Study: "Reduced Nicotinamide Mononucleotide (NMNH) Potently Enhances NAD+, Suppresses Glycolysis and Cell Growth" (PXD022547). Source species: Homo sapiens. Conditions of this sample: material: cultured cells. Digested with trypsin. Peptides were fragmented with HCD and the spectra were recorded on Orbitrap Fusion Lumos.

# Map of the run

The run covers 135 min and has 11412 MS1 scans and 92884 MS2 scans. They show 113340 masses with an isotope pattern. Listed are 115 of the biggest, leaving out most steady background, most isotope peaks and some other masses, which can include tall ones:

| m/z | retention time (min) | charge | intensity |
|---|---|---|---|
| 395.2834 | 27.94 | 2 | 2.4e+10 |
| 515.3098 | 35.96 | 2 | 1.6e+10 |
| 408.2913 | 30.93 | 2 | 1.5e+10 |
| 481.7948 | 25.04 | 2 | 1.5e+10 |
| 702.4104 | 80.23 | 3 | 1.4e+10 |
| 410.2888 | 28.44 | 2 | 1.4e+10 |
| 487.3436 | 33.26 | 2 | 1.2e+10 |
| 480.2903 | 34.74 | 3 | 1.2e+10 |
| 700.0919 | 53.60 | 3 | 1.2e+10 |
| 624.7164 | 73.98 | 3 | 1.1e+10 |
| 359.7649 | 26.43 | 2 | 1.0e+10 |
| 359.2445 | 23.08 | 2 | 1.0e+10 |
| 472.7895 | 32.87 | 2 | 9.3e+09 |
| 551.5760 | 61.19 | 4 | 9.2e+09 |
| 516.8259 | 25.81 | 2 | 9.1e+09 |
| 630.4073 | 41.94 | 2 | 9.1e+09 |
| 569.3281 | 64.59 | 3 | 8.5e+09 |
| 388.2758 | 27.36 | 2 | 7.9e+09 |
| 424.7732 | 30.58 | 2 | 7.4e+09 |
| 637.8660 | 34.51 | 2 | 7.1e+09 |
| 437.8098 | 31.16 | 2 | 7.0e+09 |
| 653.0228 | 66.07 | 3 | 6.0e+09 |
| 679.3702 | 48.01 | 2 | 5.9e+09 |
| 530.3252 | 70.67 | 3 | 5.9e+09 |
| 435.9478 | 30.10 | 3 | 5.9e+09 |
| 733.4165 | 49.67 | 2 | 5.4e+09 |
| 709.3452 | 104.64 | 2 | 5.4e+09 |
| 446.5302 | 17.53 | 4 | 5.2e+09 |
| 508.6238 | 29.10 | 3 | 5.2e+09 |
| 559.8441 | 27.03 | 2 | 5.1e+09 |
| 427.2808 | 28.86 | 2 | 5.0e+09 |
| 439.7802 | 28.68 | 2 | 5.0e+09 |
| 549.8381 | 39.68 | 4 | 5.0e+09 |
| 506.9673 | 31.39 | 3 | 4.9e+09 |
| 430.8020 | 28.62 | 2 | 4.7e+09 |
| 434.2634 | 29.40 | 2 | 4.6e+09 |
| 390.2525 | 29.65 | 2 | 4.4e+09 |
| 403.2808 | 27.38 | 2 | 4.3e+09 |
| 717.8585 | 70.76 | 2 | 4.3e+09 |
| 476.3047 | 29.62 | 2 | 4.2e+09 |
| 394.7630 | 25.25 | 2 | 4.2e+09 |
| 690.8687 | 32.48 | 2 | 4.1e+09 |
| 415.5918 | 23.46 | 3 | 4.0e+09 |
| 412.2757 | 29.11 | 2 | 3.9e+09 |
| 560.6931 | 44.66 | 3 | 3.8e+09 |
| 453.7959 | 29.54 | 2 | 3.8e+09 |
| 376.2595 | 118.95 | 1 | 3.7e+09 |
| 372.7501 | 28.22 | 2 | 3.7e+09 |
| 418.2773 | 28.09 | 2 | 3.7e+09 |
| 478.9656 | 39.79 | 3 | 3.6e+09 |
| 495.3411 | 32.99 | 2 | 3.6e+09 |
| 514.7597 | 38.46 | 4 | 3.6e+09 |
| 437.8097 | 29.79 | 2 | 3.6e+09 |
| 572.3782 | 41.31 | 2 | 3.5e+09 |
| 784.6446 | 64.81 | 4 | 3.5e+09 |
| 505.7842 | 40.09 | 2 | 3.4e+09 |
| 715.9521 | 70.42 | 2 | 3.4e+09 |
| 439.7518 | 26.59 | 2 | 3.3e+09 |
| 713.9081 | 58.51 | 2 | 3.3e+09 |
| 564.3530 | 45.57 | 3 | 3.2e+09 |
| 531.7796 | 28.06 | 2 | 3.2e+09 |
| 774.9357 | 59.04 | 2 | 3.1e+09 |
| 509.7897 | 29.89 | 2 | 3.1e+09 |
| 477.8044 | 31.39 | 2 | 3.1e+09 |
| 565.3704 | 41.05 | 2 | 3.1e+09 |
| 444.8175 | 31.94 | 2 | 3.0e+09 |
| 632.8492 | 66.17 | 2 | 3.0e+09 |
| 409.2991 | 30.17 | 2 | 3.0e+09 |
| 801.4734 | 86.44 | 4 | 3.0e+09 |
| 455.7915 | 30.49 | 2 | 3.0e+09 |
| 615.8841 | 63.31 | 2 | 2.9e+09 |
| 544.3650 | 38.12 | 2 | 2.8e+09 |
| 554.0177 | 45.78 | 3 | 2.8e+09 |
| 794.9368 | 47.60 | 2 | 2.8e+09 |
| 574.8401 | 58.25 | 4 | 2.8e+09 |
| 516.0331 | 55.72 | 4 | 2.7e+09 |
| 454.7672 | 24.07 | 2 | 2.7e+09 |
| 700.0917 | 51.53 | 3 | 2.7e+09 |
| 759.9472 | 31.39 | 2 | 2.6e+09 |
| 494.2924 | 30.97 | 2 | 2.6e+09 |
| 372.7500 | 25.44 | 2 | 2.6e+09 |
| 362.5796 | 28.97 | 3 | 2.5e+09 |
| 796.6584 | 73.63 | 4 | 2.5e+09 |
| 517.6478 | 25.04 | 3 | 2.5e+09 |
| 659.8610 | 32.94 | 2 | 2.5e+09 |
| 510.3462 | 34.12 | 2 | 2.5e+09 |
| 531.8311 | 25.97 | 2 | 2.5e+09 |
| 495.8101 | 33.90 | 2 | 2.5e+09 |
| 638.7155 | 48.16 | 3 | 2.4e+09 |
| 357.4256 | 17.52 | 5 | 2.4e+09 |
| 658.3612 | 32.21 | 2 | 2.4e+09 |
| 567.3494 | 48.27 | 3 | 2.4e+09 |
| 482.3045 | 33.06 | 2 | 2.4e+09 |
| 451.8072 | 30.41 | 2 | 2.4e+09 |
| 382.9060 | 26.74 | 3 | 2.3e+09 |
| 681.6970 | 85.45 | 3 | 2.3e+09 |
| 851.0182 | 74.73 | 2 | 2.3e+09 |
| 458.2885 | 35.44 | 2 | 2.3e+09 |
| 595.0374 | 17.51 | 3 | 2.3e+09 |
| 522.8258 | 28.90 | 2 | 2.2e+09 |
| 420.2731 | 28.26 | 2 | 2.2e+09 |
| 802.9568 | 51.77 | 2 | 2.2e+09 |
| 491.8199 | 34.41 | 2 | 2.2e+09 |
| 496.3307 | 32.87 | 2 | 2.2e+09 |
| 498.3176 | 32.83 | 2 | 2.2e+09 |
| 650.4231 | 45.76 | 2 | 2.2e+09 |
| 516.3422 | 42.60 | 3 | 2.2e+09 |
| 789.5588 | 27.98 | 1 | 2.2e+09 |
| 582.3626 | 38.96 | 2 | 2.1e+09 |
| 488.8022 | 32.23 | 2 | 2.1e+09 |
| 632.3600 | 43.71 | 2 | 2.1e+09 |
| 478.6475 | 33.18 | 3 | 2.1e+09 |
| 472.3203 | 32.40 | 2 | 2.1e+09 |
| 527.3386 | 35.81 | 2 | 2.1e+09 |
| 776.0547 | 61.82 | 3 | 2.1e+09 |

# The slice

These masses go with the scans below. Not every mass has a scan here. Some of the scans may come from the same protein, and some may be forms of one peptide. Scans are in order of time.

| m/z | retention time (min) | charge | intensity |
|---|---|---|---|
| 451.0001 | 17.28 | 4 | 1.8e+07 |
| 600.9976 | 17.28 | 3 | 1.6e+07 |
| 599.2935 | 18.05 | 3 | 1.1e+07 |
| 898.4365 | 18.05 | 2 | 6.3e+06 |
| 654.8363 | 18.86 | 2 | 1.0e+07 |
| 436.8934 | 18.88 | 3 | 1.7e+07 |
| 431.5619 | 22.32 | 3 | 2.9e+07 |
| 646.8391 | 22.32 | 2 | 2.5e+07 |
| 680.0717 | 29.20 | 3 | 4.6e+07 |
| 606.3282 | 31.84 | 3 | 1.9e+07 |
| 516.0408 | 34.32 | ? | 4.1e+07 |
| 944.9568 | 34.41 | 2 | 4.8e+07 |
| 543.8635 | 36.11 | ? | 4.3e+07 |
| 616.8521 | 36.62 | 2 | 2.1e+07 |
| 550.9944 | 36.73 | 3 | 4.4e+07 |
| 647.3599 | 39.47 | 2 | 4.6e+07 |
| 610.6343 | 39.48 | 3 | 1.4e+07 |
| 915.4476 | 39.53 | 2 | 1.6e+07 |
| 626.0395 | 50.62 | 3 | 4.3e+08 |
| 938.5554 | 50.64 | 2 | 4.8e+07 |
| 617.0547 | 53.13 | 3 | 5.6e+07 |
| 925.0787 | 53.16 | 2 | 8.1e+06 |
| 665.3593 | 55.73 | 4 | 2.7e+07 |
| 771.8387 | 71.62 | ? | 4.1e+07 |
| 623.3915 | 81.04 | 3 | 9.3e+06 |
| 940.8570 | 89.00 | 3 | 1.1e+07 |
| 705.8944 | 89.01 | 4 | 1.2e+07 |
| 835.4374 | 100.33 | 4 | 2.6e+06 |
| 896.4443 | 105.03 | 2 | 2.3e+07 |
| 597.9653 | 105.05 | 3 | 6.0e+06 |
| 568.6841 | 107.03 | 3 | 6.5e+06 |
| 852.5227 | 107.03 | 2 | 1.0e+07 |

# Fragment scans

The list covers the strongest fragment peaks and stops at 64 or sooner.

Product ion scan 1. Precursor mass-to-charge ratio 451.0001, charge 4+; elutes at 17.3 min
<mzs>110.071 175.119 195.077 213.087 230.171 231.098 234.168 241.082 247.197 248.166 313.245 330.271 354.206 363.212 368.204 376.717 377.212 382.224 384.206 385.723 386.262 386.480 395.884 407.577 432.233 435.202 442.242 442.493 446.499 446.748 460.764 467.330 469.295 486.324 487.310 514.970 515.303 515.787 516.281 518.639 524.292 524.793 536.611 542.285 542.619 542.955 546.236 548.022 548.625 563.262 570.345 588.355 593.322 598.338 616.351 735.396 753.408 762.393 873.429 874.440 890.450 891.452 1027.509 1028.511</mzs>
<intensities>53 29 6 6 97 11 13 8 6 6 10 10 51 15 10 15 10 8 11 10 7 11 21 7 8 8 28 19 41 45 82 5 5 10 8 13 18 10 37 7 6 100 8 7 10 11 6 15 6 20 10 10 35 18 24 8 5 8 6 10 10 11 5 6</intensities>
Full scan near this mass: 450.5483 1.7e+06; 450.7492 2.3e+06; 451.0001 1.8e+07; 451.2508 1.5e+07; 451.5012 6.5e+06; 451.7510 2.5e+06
Fragment assignments:
immonium H	110.071
y1	175.119
whole tag	230.171
a2	231.098
b2-H2O	241.082
b4-H2O^2	368.204
b4^2	377.212
y8^4	386.480
y7^3	395.884
b5-H2O^2	432.233
y3	435.202
precursor-H2O^4	446.499
precursor-NH3^4	446.748
y5^2	460.764
EK[TMT6plex]-H2O internal	469.295
QK[TMT6plex] internal	486.324
EK[TMT6plex] internal	487.310
y8^3	514.970
y8^3 M+1	515.303
y6-H2O^2	515.787
y6-NH3^2	516.281
y6^2	524.793
y4-NH3	546.236
y4	563.262
a3	588.355
y7^2	593.322
b3-H2O	598.338
b3	616.351
b4-H2O	735.396
b4	753.408
Assignment: EEK[TMT6plex]HQK[TMT6plex]QMER (prob. 99%)
Protein: Moesin (MSN, P26038)

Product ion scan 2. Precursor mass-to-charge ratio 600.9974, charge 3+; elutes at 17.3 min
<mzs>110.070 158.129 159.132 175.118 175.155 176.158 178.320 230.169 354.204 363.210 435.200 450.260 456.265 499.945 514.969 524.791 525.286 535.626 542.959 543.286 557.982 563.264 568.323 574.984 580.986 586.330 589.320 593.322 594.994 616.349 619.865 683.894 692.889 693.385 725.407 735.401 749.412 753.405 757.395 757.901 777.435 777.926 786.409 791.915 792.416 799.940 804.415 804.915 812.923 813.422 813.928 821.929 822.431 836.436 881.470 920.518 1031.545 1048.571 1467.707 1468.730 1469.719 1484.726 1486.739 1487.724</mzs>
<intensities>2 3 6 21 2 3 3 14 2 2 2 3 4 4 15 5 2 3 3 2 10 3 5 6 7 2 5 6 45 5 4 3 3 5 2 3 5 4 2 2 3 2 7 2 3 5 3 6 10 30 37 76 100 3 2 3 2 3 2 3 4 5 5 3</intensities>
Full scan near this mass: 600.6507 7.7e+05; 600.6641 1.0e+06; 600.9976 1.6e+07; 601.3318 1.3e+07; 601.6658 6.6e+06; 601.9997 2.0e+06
The same neutral mass as scan 1, at another charge and at about the same time. Recurring here: scan 1's b3, b4, y1, y3, y4, y6^2, y7^2 and y8^3.
Fragment assignments:
immonium H	110.070
y1	175.118
whole tag	230.169
y3	435.200
y8^3	514.969
y6^2	524.791
y9^3	557.982
y4	563.264
y7^2	593.322
precursor-H2O^3	594.994
b3	616.349
b6^2	619.865
b7^2	683.894
b4-H2O	735.401
b8^2	749.412
b4	753.405
b9^2	813.928
b5	881.470
y5	920.518
y6-NH3	1031.545
y6	1048.571
Assignment: EEK[TMT6plex]HQK[TMT6plex]QMER (prob. 99%)
Protein: Moesin (MSN, P26038)

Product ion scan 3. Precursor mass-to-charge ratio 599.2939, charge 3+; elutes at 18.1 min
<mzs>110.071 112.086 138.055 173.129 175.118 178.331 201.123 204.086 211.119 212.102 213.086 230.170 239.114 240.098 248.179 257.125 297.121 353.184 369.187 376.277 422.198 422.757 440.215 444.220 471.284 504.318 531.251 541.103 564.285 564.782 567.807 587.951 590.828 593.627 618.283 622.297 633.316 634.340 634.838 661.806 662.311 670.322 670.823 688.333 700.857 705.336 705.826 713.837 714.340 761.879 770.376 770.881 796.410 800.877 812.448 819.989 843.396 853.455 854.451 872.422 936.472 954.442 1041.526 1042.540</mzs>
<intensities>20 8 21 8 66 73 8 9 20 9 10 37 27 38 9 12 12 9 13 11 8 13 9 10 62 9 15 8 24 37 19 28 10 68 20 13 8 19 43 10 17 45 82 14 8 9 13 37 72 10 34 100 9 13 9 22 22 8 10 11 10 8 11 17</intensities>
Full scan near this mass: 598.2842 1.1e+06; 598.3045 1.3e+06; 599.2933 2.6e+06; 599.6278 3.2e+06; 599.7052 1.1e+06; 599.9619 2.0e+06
Fragment assignments:
immonium R-NH3	112.086
y1	175.118
b2-H2O	239.114
b2-NH3	240.098
b2	257.125
b3-NH3	353.184
y3-H2O	369.187
y8^2	422.198
b4-NH3	440.215
y4	444.220
y5	531.251
y10^2	564.285
y6	618.283
b11^2	633.316
y12-NH3^2	661.806
y12^2	670.322
b13^2	705.336
y13^2	713.837
y14^2	770.376
y8	843.396
Assignment: QQLSPDRQPQSSGPDR (prob. 99%)
Protein: Kinesin-like protein KIF13A (KIF13A, Q9H1H9)

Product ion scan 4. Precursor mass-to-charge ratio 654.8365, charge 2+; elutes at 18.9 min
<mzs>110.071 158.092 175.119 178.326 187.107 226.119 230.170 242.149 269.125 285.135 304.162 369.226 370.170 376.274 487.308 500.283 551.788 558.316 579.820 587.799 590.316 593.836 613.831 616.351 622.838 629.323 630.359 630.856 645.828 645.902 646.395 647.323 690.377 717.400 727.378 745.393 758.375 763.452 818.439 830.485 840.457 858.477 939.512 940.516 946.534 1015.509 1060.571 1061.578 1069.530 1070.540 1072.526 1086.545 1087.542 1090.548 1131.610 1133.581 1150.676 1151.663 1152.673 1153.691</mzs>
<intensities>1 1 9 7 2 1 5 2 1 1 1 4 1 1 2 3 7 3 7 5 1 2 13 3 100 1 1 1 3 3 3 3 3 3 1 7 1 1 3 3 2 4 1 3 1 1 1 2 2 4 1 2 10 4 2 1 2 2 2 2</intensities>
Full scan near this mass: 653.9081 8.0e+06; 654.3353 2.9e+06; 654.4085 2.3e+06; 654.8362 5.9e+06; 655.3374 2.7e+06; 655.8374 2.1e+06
Fragment assignments:
y1-NH3	158.092
y1	175.119
whole tag	230.170
y2	304.162
b2	487.308
y4-CH4SO	500.283
y7-CH4SO^2	558.316
y7^2	590.316
b3	616.351
precursor-CH4SO^2	622.838
y5-CH4SO	629.323
precursor-H2O^2	645.828
a4	717.400
b4-H2O	727.378
b4	745.393
a5	830.485
b5	858.477
Assignment: EK[TMT6plex]EELM[Oxidation]ER (prob. 90%)
Protein: Moesin (MSN, P26038) (or a close relative)

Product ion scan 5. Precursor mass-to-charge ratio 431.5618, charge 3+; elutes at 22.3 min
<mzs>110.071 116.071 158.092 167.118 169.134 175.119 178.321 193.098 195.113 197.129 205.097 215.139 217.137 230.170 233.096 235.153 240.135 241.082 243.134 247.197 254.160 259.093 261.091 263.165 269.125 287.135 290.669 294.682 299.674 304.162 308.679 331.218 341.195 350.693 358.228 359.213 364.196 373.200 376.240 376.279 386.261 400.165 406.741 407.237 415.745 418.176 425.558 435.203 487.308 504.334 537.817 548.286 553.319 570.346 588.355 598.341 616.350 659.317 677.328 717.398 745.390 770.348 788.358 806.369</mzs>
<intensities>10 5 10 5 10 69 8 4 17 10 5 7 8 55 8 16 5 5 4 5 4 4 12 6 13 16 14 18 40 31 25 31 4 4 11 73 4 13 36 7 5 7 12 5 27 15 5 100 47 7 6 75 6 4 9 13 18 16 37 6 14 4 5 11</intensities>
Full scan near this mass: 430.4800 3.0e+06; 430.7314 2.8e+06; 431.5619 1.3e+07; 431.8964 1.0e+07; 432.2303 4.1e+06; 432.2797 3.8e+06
Compared with scan 4, the neutral mass is about 15.99 Da lighter. Shared peaks include that scan's b2, b3, b4, y1 and y2.
Fragment assignments:
y1-NH3	158.092
y1	175.119
EL-CO internal	215.139
whole tag	230.170
ME-CO internal	233.096
b2-H2O^2	235.153
EE-H2O internal	241.082
EL internal	243.134
EE internal	259.093
ME internal	261.091
y2-NH3	287.135
b3-H2O^2	299.674
y2	304.162
b3^2	308.679
b4-H2O^2	364.196
b4^2	373.200
y3-NH3	418.176
precursor-H2O^3	425.558
y3	435.203
b2	487.308
y4	548.286
a3	588.355
b3-H2O	598.341
b3	616.350
y5-H2O	659.317
y5	677.328
a4	717.398
b4	745.390
y6-H2O	788.358
y6	806.369
Assignment: EK[TMT6plex]EELMER (prob. 99%)
Protein: Moesin (MSN, P26038) (or a close relative)

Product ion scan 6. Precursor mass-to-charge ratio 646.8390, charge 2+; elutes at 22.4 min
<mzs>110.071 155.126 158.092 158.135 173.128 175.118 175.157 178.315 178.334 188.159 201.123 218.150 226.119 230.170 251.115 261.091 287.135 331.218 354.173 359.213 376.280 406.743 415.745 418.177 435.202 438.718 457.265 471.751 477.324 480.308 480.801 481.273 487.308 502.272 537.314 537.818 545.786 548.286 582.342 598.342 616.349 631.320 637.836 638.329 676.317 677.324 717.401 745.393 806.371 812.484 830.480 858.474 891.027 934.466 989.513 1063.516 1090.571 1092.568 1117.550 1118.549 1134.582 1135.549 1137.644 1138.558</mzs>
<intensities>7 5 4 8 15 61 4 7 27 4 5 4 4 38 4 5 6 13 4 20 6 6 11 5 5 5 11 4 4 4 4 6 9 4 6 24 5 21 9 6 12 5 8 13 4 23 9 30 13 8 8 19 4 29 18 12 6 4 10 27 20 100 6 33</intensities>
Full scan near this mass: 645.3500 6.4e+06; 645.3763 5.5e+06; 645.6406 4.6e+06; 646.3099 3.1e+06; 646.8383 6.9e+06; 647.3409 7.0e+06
Same neutral mass as scan 5, at another charge and at about the same time. Recurring here: scan 5's b2, b3, b4, y1, y3, y4, y5 and y6.
Fragment assignments:
y1-NH3	158.092
y1	175.118
whole tag	230.170
y2-NH3	287.135
y3-NH3	418.177
y3	435.202
b2	487.308
y4	548.286
b3-H2O	598.342
b3	616.349
precursor-H2O^2	637.836
precursor-NH3^2	638.329
y5	677.324
a4	717.401
b4	745.393
y6	806.371
a5	830.480
b5	858.474
b6	989.513
b7	1118.549
Assignment: EK[TMT6plex]EELMER (prob. 99%)
Protein: Moesin (MSN, P26038) (or a close relative)

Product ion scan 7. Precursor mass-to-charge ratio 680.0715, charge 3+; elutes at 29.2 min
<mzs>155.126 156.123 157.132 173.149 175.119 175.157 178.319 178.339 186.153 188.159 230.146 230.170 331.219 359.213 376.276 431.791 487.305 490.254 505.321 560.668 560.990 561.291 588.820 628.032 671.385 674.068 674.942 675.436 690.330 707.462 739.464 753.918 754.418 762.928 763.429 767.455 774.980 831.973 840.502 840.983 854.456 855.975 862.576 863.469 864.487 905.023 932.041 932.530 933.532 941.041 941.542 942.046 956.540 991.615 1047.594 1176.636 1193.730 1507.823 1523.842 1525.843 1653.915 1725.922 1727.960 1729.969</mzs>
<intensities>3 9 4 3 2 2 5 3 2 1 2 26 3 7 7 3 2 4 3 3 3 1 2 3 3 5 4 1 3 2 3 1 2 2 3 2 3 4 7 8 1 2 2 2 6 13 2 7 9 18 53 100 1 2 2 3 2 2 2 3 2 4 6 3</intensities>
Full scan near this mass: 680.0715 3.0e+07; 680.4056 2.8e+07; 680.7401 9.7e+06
Fragment assignments:
whole tag	230.170
a1	331.219
b1	359.213
y1	376.276
y3^2	431.791
y2-H2O	487.305
b2	490.254
y2	505.321
y8^3	560.668
b3	561.291
b6^2	588.820
precursor-H2O^3	674.068
y5^2	674.942
b4	690.330
y6^2	739.464
b7^2	767.455
y7^2	774.980
b8^2	831.973
y8^2	840.502
y3	862.576
y4	991.615
b5	1047.594
b6	1176.636
Assignment: [TMT6plex]-EMAEK[TMT6plex]EK[TMT6plex]EK[TMT6plex] (prob. 99%)
Protein: Moesin (MSN, P26038)

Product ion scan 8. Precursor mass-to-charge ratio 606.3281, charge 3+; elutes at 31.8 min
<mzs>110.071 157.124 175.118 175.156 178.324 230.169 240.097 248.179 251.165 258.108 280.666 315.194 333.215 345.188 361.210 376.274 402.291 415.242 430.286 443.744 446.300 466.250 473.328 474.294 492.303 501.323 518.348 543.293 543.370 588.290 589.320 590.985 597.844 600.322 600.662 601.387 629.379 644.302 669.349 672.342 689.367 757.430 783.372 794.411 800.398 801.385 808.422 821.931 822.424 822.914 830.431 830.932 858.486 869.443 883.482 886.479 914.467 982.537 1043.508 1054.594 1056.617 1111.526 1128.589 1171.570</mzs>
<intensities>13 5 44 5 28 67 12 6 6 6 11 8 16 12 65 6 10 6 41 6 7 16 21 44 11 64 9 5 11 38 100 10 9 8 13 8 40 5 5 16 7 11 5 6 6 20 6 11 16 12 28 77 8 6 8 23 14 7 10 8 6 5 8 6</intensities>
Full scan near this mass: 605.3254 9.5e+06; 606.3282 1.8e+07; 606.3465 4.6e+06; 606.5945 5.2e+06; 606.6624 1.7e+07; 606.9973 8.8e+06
Fragment assignments:
y1	175.118
whole tag	230.169
QE-H2O internal	240.097
b2^2	251.165
QE internal	258.108
y4^2	280.666
b3^2	315.194
y5^2	345.188
a1	402.291
y3-NH3	415.242
b1	430.286
b5^2	443.744
y7^2	466.250
a2	473.328
b2	501.323
y4-NH3	543.293
precursor-H2O^3	600.322
a3	601.387
b3	629.379
y5-NH3	672.342
y5	689.367
y6-H2O	800.398
y6-NH3	801.385
b11^2	821.931
a5	858.486
b5	886.479
y7-NH3	914.467
b6-NH3	982.537
y8-NH3	1043.508
y9-NH3	1171.570
Assignment: [TMT6plex]-K[Lactyl]AQQELEEQTRR (prob. 75%)
Protein: Moesin (MSN, P26038), if the peptide is right

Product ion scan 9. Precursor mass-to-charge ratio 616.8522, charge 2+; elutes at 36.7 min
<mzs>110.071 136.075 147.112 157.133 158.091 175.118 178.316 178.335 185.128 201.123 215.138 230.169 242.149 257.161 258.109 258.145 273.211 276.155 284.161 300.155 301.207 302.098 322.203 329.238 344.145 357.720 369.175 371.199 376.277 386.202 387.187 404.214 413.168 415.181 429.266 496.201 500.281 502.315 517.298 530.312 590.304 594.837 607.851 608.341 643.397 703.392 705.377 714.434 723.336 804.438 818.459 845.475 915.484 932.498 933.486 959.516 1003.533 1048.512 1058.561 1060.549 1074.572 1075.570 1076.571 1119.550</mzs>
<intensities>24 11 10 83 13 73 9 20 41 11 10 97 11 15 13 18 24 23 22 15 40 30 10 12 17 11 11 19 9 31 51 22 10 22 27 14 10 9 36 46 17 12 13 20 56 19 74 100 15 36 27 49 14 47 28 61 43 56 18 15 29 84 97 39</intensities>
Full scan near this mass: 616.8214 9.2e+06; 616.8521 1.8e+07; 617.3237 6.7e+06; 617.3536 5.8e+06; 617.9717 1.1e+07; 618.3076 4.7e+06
Fragment assignments:
y1-NH3	158.091
y1	175.118
whole tag	230.169
y2-NH3	257.161
a1	273.211
b1	301.207
y3-NH3	371.199
b2	429.266
a3	502.315
b3	530.312
y5	590.304
precursor-H2O^2	607.851
precursor-NH3^2	608.341
b4	643.397
y6	703.392
b5	714.434
y7	804.438
b6	845.475
y8	932.498
b7	959.516
Assignment: [TMT6plex]-AQTLAMNVR (prob. 99%)
Protein: MHC class I polypeptide-related sequence A (MICA, Q29983)

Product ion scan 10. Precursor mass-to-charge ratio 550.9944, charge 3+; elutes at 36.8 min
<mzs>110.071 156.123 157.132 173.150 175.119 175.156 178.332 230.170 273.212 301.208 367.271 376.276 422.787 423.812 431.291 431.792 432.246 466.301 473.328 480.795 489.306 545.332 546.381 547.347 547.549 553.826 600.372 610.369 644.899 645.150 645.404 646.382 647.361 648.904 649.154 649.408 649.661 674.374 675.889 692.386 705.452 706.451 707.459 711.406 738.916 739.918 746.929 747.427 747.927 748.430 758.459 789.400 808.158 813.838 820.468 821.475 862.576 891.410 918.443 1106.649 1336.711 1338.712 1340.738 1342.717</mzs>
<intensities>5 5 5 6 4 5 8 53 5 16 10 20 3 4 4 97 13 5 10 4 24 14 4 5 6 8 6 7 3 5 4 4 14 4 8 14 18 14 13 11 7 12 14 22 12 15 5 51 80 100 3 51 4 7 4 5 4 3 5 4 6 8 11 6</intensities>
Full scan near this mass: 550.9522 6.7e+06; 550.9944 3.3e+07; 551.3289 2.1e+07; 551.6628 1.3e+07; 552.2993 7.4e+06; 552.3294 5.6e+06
Fragment assignments:
whole tag	230.170
a1	273.212
b1	301.208
y2^2	367.271
y1	376.276
y3-H2O^2	422.787
y3^2	431.792
b2	432.246
y4-NH3^2	480.795
y4^2	489.306
b3	545.332
y5^2	553.826
y6^2	610.369
a4	646.382
b4	674.374
y7^2	675.889
b5	789.400
y3	862.576
b6	918.443
y5	1106.649
Assignment: [TMT6plex]-AMLEN[Deamidated]EK[TMT6plex]K[TMT6plex] (prob. 99%)
Protein: Moesin (MSN, P26038)

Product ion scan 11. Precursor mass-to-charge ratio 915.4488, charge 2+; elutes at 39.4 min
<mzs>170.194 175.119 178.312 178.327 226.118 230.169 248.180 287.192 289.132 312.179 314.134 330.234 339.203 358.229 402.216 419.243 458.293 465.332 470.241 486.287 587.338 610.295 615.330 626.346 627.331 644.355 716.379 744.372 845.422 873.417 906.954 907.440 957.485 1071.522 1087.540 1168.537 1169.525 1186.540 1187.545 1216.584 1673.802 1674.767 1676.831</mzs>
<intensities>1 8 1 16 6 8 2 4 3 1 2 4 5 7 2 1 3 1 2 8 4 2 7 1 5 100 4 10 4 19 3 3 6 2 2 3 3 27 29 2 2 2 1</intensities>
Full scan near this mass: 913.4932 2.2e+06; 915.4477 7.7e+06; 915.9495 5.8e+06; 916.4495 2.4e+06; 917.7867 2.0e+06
Fragment assignments:
y1	175.119
PQ internal	226.118
whole tag	230.169
b1	287.192
y2-NH3	289.132
PTD internal	314.134
a2	330.234
PQL internal	339.203
b2	358.229
y3-NH3	402.216
y3	419.243
a3	458.293
y8-H2O^2	470.241
b3	486.287
a4	587.338
b4	615.330
y5-NH3	627.331
y5	644.355
a5	716.379
b5	744.372
a6	845.422
b6	873.417
y8	957.485
b8	1071.522
b9-H2O	1168.537
b9-NH3	1169.525
b9	1186.540
b9 M+1	1187.545
Assignment: [TMT6plex]-GAQEEEPTDPQLMR (prob. 99%)
Protein: Pre-B-cell leukemia transcription factor 1 (PBX1, P40424)

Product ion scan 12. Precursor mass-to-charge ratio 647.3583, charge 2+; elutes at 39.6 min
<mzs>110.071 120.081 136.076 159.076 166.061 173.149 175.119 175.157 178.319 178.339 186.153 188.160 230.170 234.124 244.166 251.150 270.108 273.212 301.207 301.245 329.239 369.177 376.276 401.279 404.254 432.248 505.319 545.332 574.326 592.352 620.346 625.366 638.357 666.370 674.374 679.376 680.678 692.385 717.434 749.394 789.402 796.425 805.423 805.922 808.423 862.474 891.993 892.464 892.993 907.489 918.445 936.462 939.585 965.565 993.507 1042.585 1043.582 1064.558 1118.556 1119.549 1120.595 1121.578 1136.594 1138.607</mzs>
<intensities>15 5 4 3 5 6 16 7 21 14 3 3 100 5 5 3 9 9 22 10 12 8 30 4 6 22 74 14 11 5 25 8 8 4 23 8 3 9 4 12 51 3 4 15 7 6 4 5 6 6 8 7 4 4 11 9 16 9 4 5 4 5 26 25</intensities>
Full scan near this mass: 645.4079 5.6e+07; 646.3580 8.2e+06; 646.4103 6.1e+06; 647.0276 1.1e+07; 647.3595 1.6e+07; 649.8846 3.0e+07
Compared with scan 10, the neutral mass is about 357.26 Da lighter. Recurring here: that scan's b1, b2, b3, b4, b5, b6 and y1. Moved by the same mass: that scan's y3 to 505.319 (y2 here), y5 to 749.394 (y4 here).
Fragment assignments:
whole tag	230.170
a1	273.212
b1	301.207
y1	376.276
a2	404.254
b2	432.248
y2	505.319
b3	545.332
y3	620.346
precursor-H2O^2	638.357
b4	674.374
y4	749.394
b5	789.402
y5	862.474
b6	918.445
y6	993.507
Assignment: [TMT6plex]-AMLEN[Deamidated]EK[TMT6plex] (prob. 99%)
Protein: Moesin (MSN, P26038)

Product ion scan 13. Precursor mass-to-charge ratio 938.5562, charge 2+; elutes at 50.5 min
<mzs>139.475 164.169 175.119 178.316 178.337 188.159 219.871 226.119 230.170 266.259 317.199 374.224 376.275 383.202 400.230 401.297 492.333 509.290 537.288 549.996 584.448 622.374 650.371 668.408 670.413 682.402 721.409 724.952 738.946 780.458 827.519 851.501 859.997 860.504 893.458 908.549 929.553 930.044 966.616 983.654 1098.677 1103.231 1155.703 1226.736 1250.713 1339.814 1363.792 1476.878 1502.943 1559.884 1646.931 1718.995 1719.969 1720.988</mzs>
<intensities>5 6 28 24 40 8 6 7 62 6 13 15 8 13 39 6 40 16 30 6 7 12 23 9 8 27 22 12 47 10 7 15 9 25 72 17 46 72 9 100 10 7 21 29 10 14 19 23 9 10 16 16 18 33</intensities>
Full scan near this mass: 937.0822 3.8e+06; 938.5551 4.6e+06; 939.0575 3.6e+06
Fragment assignments:
y1	175.119
PQ internal	226.119
whole tag	230.170
b1	317.199
b2	374.224
y3-NH3	383.202
y3	400.230
y6^2	492.333
a3	509.290
b3	537.288
a4	622.374
b4	650.371
y10^2	670.413
b9^2	682.402
b5	721.409
b10^2	738.946
y12^2	780.458
b12^2	851.501
b7	893.458
precursor-H2O^2	929.553
precursor-NH3^2	930.044
y6-NH3	966.616
y6	983.654
y7	1098.677
y8	1155.703
y9	1226.736
b8	1250.713
y10	1339.814
b9	1363.792
b10	1476.878
y12	1559.884
Assignment: [TMT6plex]-SGYLAGDK[TMT6plex]LLPQR (prob. 99%)
Protein: Moesin (MSN, P26038)

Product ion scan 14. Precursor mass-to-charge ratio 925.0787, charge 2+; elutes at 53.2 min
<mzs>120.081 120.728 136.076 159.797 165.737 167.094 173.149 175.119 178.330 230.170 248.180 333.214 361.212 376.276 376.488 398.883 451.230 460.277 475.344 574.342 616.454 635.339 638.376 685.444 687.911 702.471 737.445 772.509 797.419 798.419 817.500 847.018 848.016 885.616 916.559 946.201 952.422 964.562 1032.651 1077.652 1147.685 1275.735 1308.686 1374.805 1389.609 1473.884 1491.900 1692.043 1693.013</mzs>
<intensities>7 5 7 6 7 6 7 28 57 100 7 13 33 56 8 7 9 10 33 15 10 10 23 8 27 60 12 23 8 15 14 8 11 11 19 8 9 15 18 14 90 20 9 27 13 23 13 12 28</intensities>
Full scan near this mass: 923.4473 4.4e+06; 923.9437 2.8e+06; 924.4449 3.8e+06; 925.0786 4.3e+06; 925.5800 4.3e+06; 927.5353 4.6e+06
Fragment assignments:
immonium F	120.081
whole tag	230.170
y1	376.276
y2	475.344
b6^2	574.342
a2	616.454
b7^2	638.376
y4-NH3	685.444
b8^2	687.911
y4	702.471
b9^2	737.445
b3	772.509
y5	817.500
precursor-NH3^2	916.559
y6	964.562
b5	1032.651
y7	1077.652
b6	1147.685
b7	1275.735
b8	1374.805
b9	1473.884
Assignment: [TMT6plex]-GK[TMT6plex]QLFDQVVK[TMT6plex] (prob. 99%)
Protein: Moesin (MSN, P26038) (or a close relative)

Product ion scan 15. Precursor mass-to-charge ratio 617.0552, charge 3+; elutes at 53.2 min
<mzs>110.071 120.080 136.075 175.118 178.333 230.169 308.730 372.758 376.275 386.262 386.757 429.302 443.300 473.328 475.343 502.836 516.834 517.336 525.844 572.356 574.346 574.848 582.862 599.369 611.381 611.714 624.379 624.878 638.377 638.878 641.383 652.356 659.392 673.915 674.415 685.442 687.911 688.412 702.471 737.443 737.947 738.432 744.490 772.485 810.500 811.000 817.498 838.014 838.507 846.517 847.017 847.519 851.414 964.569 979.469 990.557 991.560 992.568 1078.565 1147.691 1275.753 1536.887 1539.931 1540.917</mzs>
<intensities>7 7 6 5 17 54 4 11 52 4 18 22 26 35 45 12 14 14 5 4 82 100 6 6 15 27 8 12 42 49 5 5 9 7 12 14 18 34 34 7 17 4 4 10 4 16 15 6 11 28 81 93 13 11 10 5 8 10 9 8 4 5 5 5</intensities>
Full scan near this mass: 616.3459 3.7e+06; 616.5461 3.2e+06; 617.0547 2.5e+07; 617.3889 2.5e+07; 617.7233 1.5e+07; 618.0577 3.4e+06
Same neutral mass as scan 14, in a different charge state and at about the same time. Recurring here: that scan's b7^2, b8^2, b9^2, y1, y2, y4, y5 and y6.
Fragment assignments:
immonium F	120.080
whole tag	230.169
y1	376.275
b3^2	386.757
b4^2	443.300
y2	475.343
b5^2	516.834
b5^2 M+1	517.336
b6^2	574.346
b6^2 M+1	574.848
precursor-NH3^3	611.381
precursor-NH3^3 M+1	611.714
b7^2	638.377
b7^2 M+1	638.878
y4-NH3	685.442
b8^2	687.911
y4	702.471
b9^2	737.443
y5	817.498
y6	964.569
b6	1147.691
b7	1275.753
Assignment: [TMT6plex]-GK[TMT6plex]QLFDQVVK[TMT6plex] (prob. 99%)
Protein: Moesin (MSN, P26038) (or a close relative)

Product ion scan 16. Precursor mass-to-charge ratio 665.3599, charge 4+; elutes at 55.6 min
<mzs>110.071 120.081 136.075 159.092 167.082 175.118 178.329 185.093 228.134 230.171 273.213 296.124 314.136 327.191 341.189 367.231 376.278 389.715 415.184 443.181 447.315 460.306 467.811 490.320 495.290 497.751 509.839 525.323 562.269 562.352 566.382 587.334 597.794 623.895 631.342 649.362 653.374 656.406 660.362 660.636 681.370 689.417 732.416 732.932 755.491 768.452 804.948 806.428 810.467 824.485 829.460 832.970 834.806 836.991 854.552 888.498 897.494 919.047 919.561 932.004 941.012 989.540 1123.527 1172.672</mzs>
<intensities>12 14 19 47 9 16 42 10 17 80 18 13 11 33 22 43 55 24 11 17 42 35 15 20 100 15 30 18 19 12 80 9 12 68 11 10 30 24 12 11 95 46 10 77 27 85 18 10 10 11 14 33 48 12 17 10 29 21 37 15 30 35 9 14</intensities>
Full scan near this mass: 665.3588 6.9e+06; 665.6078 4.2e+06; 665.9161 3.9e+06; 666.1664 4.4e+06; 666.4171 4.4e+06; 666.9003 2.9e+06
Fragment assignments:
immonium H	110.071
immonium W	159.092
PS-H2O internal	167.082
PS internal	185.093
whole tag	230.171
PSE-H2O internal	296.124
PSE internal	314.136
b3^2	341.189
b1	367.231
y1	376.278
b4^2	389.715
PSEE internal	443.181
y2	447.315
y4^2	460.306
b2	495.290
b6^2	497.751
y5^2	509.839
y6^2	566.382
b8^2	597.794
y7^2	623.895
a3	653.374
b3	681.370
y8^2	689.417
y9^2	732.932
y10^2	768.452
y11^2	832.970
y12^2	897.494
y13-H2O^2	932.004
y13^2	941.012
y14^2	989.540
Assignment: [TMT6plex]-HQWPSEEASMDLVK[TMT6plex]DAK[TMT6plex] (prob. 99%)
Protein: Actin filament-associated protein 1 (AFAP1, Q8N556)

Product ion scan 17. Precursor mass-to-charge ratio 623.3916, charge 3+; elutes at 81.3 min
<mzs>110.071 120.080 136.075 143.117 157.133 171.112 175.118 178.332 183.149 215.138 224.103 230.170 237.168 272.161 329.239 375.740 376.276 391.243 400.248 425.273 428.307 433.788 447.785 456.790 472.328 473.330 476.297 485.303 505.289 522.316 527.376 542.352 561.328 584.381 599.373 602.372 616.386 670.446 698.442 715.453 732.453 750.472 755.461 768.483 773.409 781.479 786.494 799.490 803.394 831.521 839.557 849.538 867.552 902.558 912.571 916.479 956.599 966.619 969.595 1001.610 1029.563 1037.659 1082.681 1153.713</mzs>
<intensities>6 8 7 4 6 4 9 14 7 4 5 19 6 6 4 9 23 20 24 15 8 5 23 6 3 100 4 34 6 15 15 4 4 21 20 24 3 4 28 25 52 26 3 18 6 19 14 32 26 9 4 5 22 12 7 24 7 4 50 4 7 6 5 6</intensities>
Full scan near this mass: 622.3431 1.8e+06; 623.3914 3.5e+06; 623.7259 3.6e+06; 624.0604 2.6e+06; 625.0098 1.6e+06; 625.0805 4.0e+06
Fragment assignments:
LG-CO internal	143.117
LG internal	171.112
TL internal	215.138
whole tag	230.170
y2^2	237.168
TLG internal	272.161
y1	376.276
y2	473.330
b4	542.352
b5	599.373
y3	602.372
a6	670.446
b6	698.442
y4	715.453
y5-H2O	768.483
b7-H2O	781.479
y5	786.494
b7	799.490
b8	912.571
y7	956.599
b9	969.595
b10	1082.681
b11	1153.713
Assignment: [TMT6plex]-ALAGGVTLGLAIEPK[TMT6plex] (prob. 99%)
Protein: Actin filament-associated protein 1 (AFAP1, Q8N556)

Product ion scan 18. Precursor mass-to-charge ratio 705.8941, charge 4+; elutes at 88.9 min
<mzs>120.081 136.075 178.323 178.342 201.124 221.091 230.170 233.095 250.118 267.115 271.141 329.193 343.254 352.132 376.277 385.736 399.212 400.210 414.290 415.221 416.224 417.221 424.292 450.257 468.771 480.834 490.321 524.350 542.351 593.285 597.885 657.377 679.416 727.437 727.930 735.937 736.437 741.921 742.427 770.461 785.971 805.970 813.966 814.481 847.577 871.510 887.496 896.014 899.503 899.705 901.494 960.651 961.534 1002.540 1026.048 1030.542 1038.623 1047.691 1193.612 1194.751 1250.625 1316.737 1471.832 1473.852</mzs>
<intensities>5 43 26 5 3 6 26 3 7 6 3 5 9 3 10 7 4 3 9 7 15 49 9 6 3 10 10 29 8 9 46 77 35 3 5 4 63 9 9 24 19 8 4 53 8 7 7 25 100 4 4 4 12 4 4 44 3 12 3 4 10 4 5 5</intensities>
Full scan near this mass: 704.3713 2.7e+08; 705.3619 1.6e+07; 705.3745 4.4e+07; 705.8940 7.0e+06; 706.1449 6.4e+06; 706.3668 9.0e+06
Fragment assignments:
immonium F	120.081
immonium Y	136.075
SI internal	201.124
YG internal	221.091
whole tag	230.170
GVN internal	271.141
b1	343.254
MYG internal	352.132
y1	376.277
b2	414.290
y3^2	424.292
y4^2	480.834
y2	490.321
y5^2	524.350
b3	542.351
y6^2	597.885
b4	657.377
y7^2	679.416
y8-H2O^2	727.437
y8-NH3^2	727.930
y8^2	736.437
b5	770.461
y9^2	785.971
y10-NH3^2	805.970
y10^2	814.481
y3	847.577
a6	871.510
y11-NH3^2	887.496
y11^2	896.014
b6	899.503
y4	960.651
y12^2	961.534
y13^2	1026.048
b7	1030.542
y5	1047.691
b8	1193.612
y6	1194.751
b9	1250.625
Assignment: [TMT6plex]-IAQDLEMYGVNYFSIK[TMT6plex]NK[TMT6plex] (prob. 99%)
Protein: Moesin (MSN, P26038)

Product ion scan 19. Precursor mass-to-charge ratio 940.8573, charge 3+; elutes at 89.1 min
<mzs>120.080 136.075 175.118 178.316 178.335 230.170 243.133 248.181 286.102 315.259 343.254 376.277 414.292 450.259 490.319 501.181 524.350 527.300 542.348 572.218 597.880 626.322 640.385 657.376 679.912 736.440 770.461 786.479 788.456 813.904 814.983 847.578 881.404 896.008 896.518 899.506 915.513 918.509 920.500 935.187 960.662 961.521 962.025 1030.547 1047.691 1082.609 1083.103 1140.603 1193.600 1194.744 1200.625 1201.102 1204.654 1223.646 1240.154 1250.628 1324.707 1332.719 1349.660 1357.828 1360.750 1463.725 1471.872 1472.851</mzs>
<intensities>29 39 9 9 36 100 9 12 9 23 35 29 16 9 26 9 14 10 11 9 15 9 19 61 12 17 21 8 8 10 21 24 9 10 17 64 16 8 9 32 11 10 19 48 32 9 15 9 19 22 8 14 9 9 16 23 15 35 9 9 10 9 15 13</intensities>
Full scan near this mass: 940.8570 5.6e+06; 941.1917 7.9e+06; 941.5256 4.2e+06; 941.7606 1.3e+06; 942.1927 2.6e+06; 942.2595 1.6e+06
The same neutral mass as scan 18, at another charge and at about the same time. Shared peaks include scan 18's y4, y5, y5^2, y6, y6^2, y8^2, y11^2 and y12^2.
Fragment assignments:
immonium F	120.080
immonium Y	136.075
whole tag	230.170
LE internal	243.133
a1	315.259
b1	343.254
y1	376.277
b2	414.292
y2	490.319
y5^2	524.350
b3	542.348
y6^2	597.880
b4	657.376
y8^2	736.440
b5	770.461
y3	847.578
y11^2	896.008
y11^2 M+1	896.518
b6	899.506
precursor-NH3^3	935.187
y4	960.662
y12^2	961.521
y12^2 M+1	962.025
b7	1030.547
y5	1047.691
y14^2	1082.609
y14^2 M+1	1083.103
b8	1193.600
y6	1194.744
b9	1250.628
y7	1357.828
b11	1463.725
y8	1471.872
Assignment: [TMT6plex]-IAQDLEMYGVNYFSIK[TMT6plex]NK[TMT6plex] (prob. 99%)
Protein: Moesin (MSN, P26038)

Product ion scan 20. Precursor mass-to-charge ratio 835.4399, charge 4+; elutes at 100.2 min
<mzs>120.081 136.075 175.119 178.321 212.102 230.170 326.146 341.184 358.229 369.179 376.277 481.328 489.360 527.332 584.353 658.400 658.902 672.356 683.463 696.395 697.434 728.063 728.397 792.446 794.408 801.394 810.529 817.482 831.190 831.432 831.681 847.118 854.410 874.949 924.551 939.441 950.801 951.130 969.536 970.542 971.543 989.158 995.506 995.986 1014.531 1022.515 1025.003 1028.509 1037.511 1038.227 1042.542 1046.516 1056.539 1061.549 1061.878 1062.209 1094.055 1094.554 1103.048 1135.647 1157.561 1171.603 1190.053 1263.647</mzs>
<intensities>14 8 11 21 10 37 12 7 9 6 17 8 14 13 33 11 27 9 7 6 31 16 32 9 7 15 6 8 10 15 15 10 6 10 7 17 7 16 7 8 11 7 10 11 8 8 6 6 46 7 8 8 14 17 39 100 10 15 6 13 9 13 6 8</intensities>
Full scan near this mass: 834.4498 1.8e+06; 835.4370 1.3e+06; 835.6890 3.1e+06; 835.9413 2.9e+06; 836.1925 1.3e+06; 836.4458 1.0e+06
Fragment assignments:
immonium F	120.081
whole tag	230.170
b1	358.229
y1	376.277
y4^2	481.328
y2	489.360
b4	672.356
y13^3	728.063
y13^3 M+1	728.397
b5	801.394
precursor-NH3^4	831.190
b19^3	950.801
b19^3 M+1	951.130
b7	1042.542
b8	1157.561
Assignment: [TMT6plex]-QNAEELQDFMRDLENWEK[TMT6plex]DIK[TMT6plex] (prob. 90%)
Protein: RNA polymerase II-associated protein 3 (RPAP3, Q9H6T3)

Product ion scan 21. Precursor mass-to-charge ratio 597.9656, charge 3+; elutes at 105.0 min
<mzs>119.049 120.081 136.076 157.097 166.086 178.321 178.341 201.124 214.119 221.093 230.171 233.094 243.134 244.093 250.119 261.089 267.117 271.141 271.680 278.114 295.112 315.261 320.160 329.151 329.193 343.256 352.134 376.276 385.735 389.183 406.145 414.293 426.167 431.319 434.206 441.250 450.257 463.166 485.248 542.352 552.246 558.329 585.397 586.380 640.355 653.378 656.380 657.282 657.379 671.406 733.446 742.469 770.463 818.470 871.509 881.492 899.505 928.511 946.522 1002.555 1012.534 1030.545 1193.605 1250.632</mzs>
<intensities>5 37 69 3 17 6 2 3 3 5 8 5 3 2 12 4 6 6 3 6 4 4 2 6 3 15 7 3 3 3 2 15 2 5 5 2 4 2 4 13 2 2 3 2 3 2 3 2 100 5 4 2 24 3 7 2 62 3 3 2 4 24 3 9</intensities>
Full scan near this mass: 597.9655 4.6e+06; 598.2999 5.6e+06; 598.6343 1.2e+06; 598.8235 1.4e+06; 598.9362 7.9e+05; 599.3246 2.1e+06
Relative to scan 18, the neutral mass is about 1028.67 Da lighter. The peaks in common include scan 18's b2, b3, b4, b5, b6, b7, b8 and b9.
Fragment assignments:
immonium F	120.081
immonium Y	136.076
GV internal	157.097
y1	166.086
VN internal	214.119
YG internal	221.093
whole tag	230.171
EM-CO internal	233.094
LE internal	243.134
QD internal	244.093
NY-CO internal	250.119
EM internal	261.089
MY-CO internal	267.117
GVN internal	271.141
NY internal	278.114
MY internal	295.112
a1	315.261
YGV internal	320.160
y2	329.151
b1	343.256
MYG internal	352.134
b2	414.293
y3-NH3	426.167
YGVN internal	434.206
b3	542.352
b4-NH3	640.355
b4	657.379
a5	742.469
b5	770.463
a6	871.509
b6-H2O	881.492
b6	899.505
a7	1002.555
b7-H2O	1012.534
b7	1030.545
b8	1193.605
b9	1250.632
Assignment: [TMT6plex]-IAQDLEMYGVNYF (prob. 99%)
Protein: Moesin (MSN, P26038) (or a close relative)

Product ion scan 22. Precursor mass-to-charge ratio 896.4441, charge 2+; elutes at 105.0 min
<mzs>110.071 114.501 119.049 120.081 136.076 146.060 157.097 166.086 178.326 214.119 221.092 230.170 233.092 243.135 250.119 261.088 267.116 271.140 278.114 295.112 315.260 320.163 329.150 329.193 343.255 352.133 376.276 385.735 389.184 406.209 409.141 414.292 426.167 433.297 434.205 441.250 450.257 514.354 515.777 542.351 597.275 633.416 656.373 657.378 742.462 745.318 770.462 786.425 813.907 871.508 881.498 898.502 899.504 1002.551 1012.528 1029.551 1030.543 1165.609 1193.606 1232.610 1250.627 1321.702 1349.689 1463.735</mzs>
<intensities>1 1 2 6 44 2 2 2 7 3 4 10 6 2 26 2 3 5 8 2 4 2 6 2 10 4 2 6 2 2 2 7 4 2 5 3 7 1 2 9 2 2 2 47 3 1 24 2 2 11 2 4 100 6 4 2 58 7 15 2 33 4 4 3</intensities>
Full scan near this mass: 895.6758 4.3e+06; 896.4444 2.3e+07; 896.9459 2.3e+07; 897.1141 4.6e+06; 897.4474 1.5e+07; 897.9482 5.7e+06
Same neutral mass as scan 21, in a different charge state and at about the same time. The peaks in common include that scan's b4, b5, b6, b7, b8, b9, y1 and y2.
Fragment assignments:
immonium F	120.081
immonium Y	136.076
GV internal	157.097
y1	166.086
VN internal	214.119
YG internal	221.092
whole tag	230.170
LE internal	243.135
NY-CO internal	250.119
EM internal	261.088
MY-CO internal	267.116
GVN internal	271.140
NY internal	278.114
MY internal	295.112
a1	315.260
YGV internal	320.163
y2	329.150
b1	343.255
MYG internal	352.133
b2	414.292
y3-NH3	426.167
YGVN internal	434.205
a3	514.354
b3	542.351
b4	657.378
a5	742.462
y6-NH3	745.318
b5	770.462
a6	871.508
b6-H2O	881.498
b6	899.504
a7	1002.551
b7-H2O	1012.528
b7	1030.543
a8	1165.609
b8	1193.606
b9-H2O	1232.610
b9	1250.627
a10	1321.702
b10	1349.689
b11	1463.735
Assignment: [TMT6plex]-IAQDLEMYGVNYF (prob. 99%)
Protein: Moesin (MSN, P26038) (or a close relative)

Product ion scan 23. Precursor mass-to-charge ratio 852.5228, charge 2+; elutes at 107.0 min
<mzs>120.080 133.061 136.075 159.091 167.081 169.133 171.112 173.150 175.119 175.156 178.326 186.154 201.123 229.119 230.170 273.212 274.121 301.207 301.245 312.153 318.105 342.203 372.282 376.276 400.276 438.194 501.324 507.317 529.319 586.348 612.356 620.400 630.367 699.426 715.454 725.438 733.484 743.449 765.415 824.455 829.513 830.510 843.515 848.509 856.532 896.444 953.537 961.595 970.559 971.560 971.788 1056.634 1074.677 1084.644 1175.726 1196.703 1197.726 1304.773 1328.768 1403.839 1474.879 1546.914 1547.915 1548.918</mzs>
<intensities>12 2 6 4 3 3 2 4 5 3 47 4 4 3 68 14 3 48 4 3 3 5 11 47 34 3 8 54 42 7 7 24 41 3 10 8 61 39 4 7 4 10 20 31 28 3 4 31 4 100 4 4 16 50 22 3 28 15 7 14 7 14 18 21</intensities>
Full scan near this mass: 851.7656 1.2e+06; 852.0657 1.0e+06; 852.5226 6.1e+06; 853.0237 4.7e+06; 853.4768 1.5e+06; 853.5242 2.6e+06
Fragment assignments:
VE-CO internal	201.123
VE internal	229.119
whole tag	230.170
a1	273.212
b1	301.207
LLD internal	342.203
a2	372.282
y1	376.276
b2	400.276
a3	501.324
y2	507.317
b3	529.319
b4-H2O	612.356
y3	620.400
b4	630.367
a5	715.454
b5-H2O	725.438
y4	733.484
b5	743.449
precursor-H2O^2	843.515
y5	848.509
b6	856.532
y6	961.595
b7	971.560
y7	1074.677
b8	1084.644
y8	1175.726
b9	1197.726
y9	1304.773
b10	1328.768
y10	1403.839
Assignment: [TMT6plex]-AVETLLDLIMK[TMT6plex] (prob. 99%)
Protein: Ras-related protein Rab-27B (RAB27B, O00194)

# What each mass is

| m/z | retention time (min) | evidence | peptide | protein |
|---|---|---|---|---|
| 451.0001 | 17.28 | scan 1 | EEK[TMT6plex]HQK[TMT6plex]QMER | MSN |
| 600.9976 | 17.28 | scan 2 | EEK[TMT6plex]HQK[TMT6plex]QMER | MSN |
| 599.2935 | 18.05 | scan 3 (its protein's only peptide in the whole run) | QQLSPDRQPQSSGPDR | KIF13A (rests on one peptide) |
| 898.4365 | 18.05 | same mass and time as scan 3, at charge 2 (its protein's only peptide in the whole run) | QQLSPDRQPQSSGPDR | KIF13A (rests on one peptide) |
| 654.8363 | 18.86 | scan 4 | EK[TMT6plex]EELM[Oxidation]ER | MSN (or a close relative) |
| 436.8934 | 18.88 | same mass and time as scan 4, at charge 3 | EK[TMT6plex]EELM[Oxidation]ER | MSN (or a close relative) |
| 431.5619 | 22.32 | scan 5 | EK[TMT6plex]EELMER | MSN (or a close relative) |
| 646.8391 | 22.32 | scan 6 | EK[TMT6plex]EELMER | MSN (or a close relative) |
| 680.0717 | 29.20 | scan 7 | [TMT6plex]-EMAEK[TMT6plex]EK[TMT6plex]EK[TMT6plex] | MSN |
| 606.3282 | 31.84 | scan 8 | [TMT6plex]-K[Lactyl]AQQELEEQTRR (uncertain) | MSN, if the peptide is right |
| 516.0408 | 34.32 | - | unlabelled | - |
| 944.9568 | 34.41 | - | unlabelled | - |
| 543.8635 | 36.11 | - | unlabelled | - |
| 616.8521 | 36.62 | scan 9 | [TMT6plex]-AQTLAMNVR | MICA |
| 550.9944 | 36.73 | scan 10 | [TMT6plex]-AMLEN[Deamidated]EK[TMT6plex]K[TMT6plex] | MSN |
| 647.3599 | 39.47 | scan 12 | [TMT6plex]-AMLEN[Deamidated]EK[TMT6plex] | MSN |
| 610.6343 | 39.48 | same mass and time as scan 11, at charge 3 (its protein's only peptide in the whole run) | [TMT6plex]-GAQEEEPTDPQLMR | PBX1 (rests on one peptide) |
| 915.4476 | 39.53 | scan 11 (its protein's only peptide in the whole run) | [TMT6plex]-GAQEEEPTDPQLMR | PBX1 (rests on one peptide) |
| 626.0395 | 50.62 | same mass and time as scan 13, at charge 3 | [TMT6plex]-SGYLAGDK[TMT6plex]LLPQR | MSN |
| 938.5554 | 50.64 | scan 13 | [TMT6plex]-SGYLAGDK[TMT6plex]LLPQR | MSN |
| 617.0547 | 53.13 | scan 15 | [TMT6plex]-GK[TMT6plex]QLFDQVVK[TMT6plex] | MSN (or a close relative) |
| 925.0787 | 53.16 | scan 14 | [TMT6plex]-GK[TMT6plex]QLFDQVVK[TMT6plex] | MSN (or a close relative) |
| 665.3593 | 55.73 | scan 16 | [TMT6plex]-HQWPSEEASMDLVK[TMT6plex]DAK[TMT6plex] | AFAP1 |
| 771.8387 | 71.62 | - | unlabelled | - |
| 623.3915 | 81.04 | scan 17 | [TMT6plex]-ALAGGVTLGLAIEPK[TMT6plex] | AFAP1 |
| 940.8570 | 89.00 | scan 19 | [TMT6plex]-IAQDLEMYGVNYFSIK[TMT6plex]NK[TMT6plex] | MSN |
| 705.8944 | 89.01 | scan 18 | [TMT6plex]-IAQDLEMYGVNYFSIK[TMT6plex]NK[TMT6plex] | MSN |
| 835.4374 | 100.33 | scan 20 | [TMT6plex]-QNAEELQDFMRDLENWEK[TMT6plex]DIK[TMT6plex] | RPAP3 |
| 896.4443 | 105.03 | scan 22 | [TMT6plex]-IAQDLEMYGVNYF | MSN (or a close relative) |
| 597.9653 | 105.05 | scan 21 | [TMT6plex]-IAQDLEMYGVNYF | MSN (or a close relative) |
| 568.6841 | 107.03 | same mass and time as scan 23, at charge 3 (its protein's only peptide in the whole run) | [TMT6plex]-AVETLLDLIMK[TMT6plex] | RAB27B (rests on one peptide) |
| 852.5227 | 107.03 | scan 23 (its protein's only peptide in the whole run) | [TMT6plex]-AVETLLDLIMK[TMT6plex] | RAB27B (rests on one peptide) |

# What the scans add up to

- Scans 1, 2, 4, 5, 6, 7, 10, 12, 13, 14, 15, 18, 19, 21 and 22: 9 peptides of Moesin (MSN, P26038). These scans cover residues 26-35, 144-156, 194-211, 311-328, 331-339 and 343-350 of its 577 residues. 3 of the peptides could also come from a close relative. Scan 8 may belong here too.
- Scans 16 and 17: 2 peptides of Actin filament-associated protein 1 (AFAP1, Q8N556). These scans cover residues 139-155 and 646-660 of its 730 residues.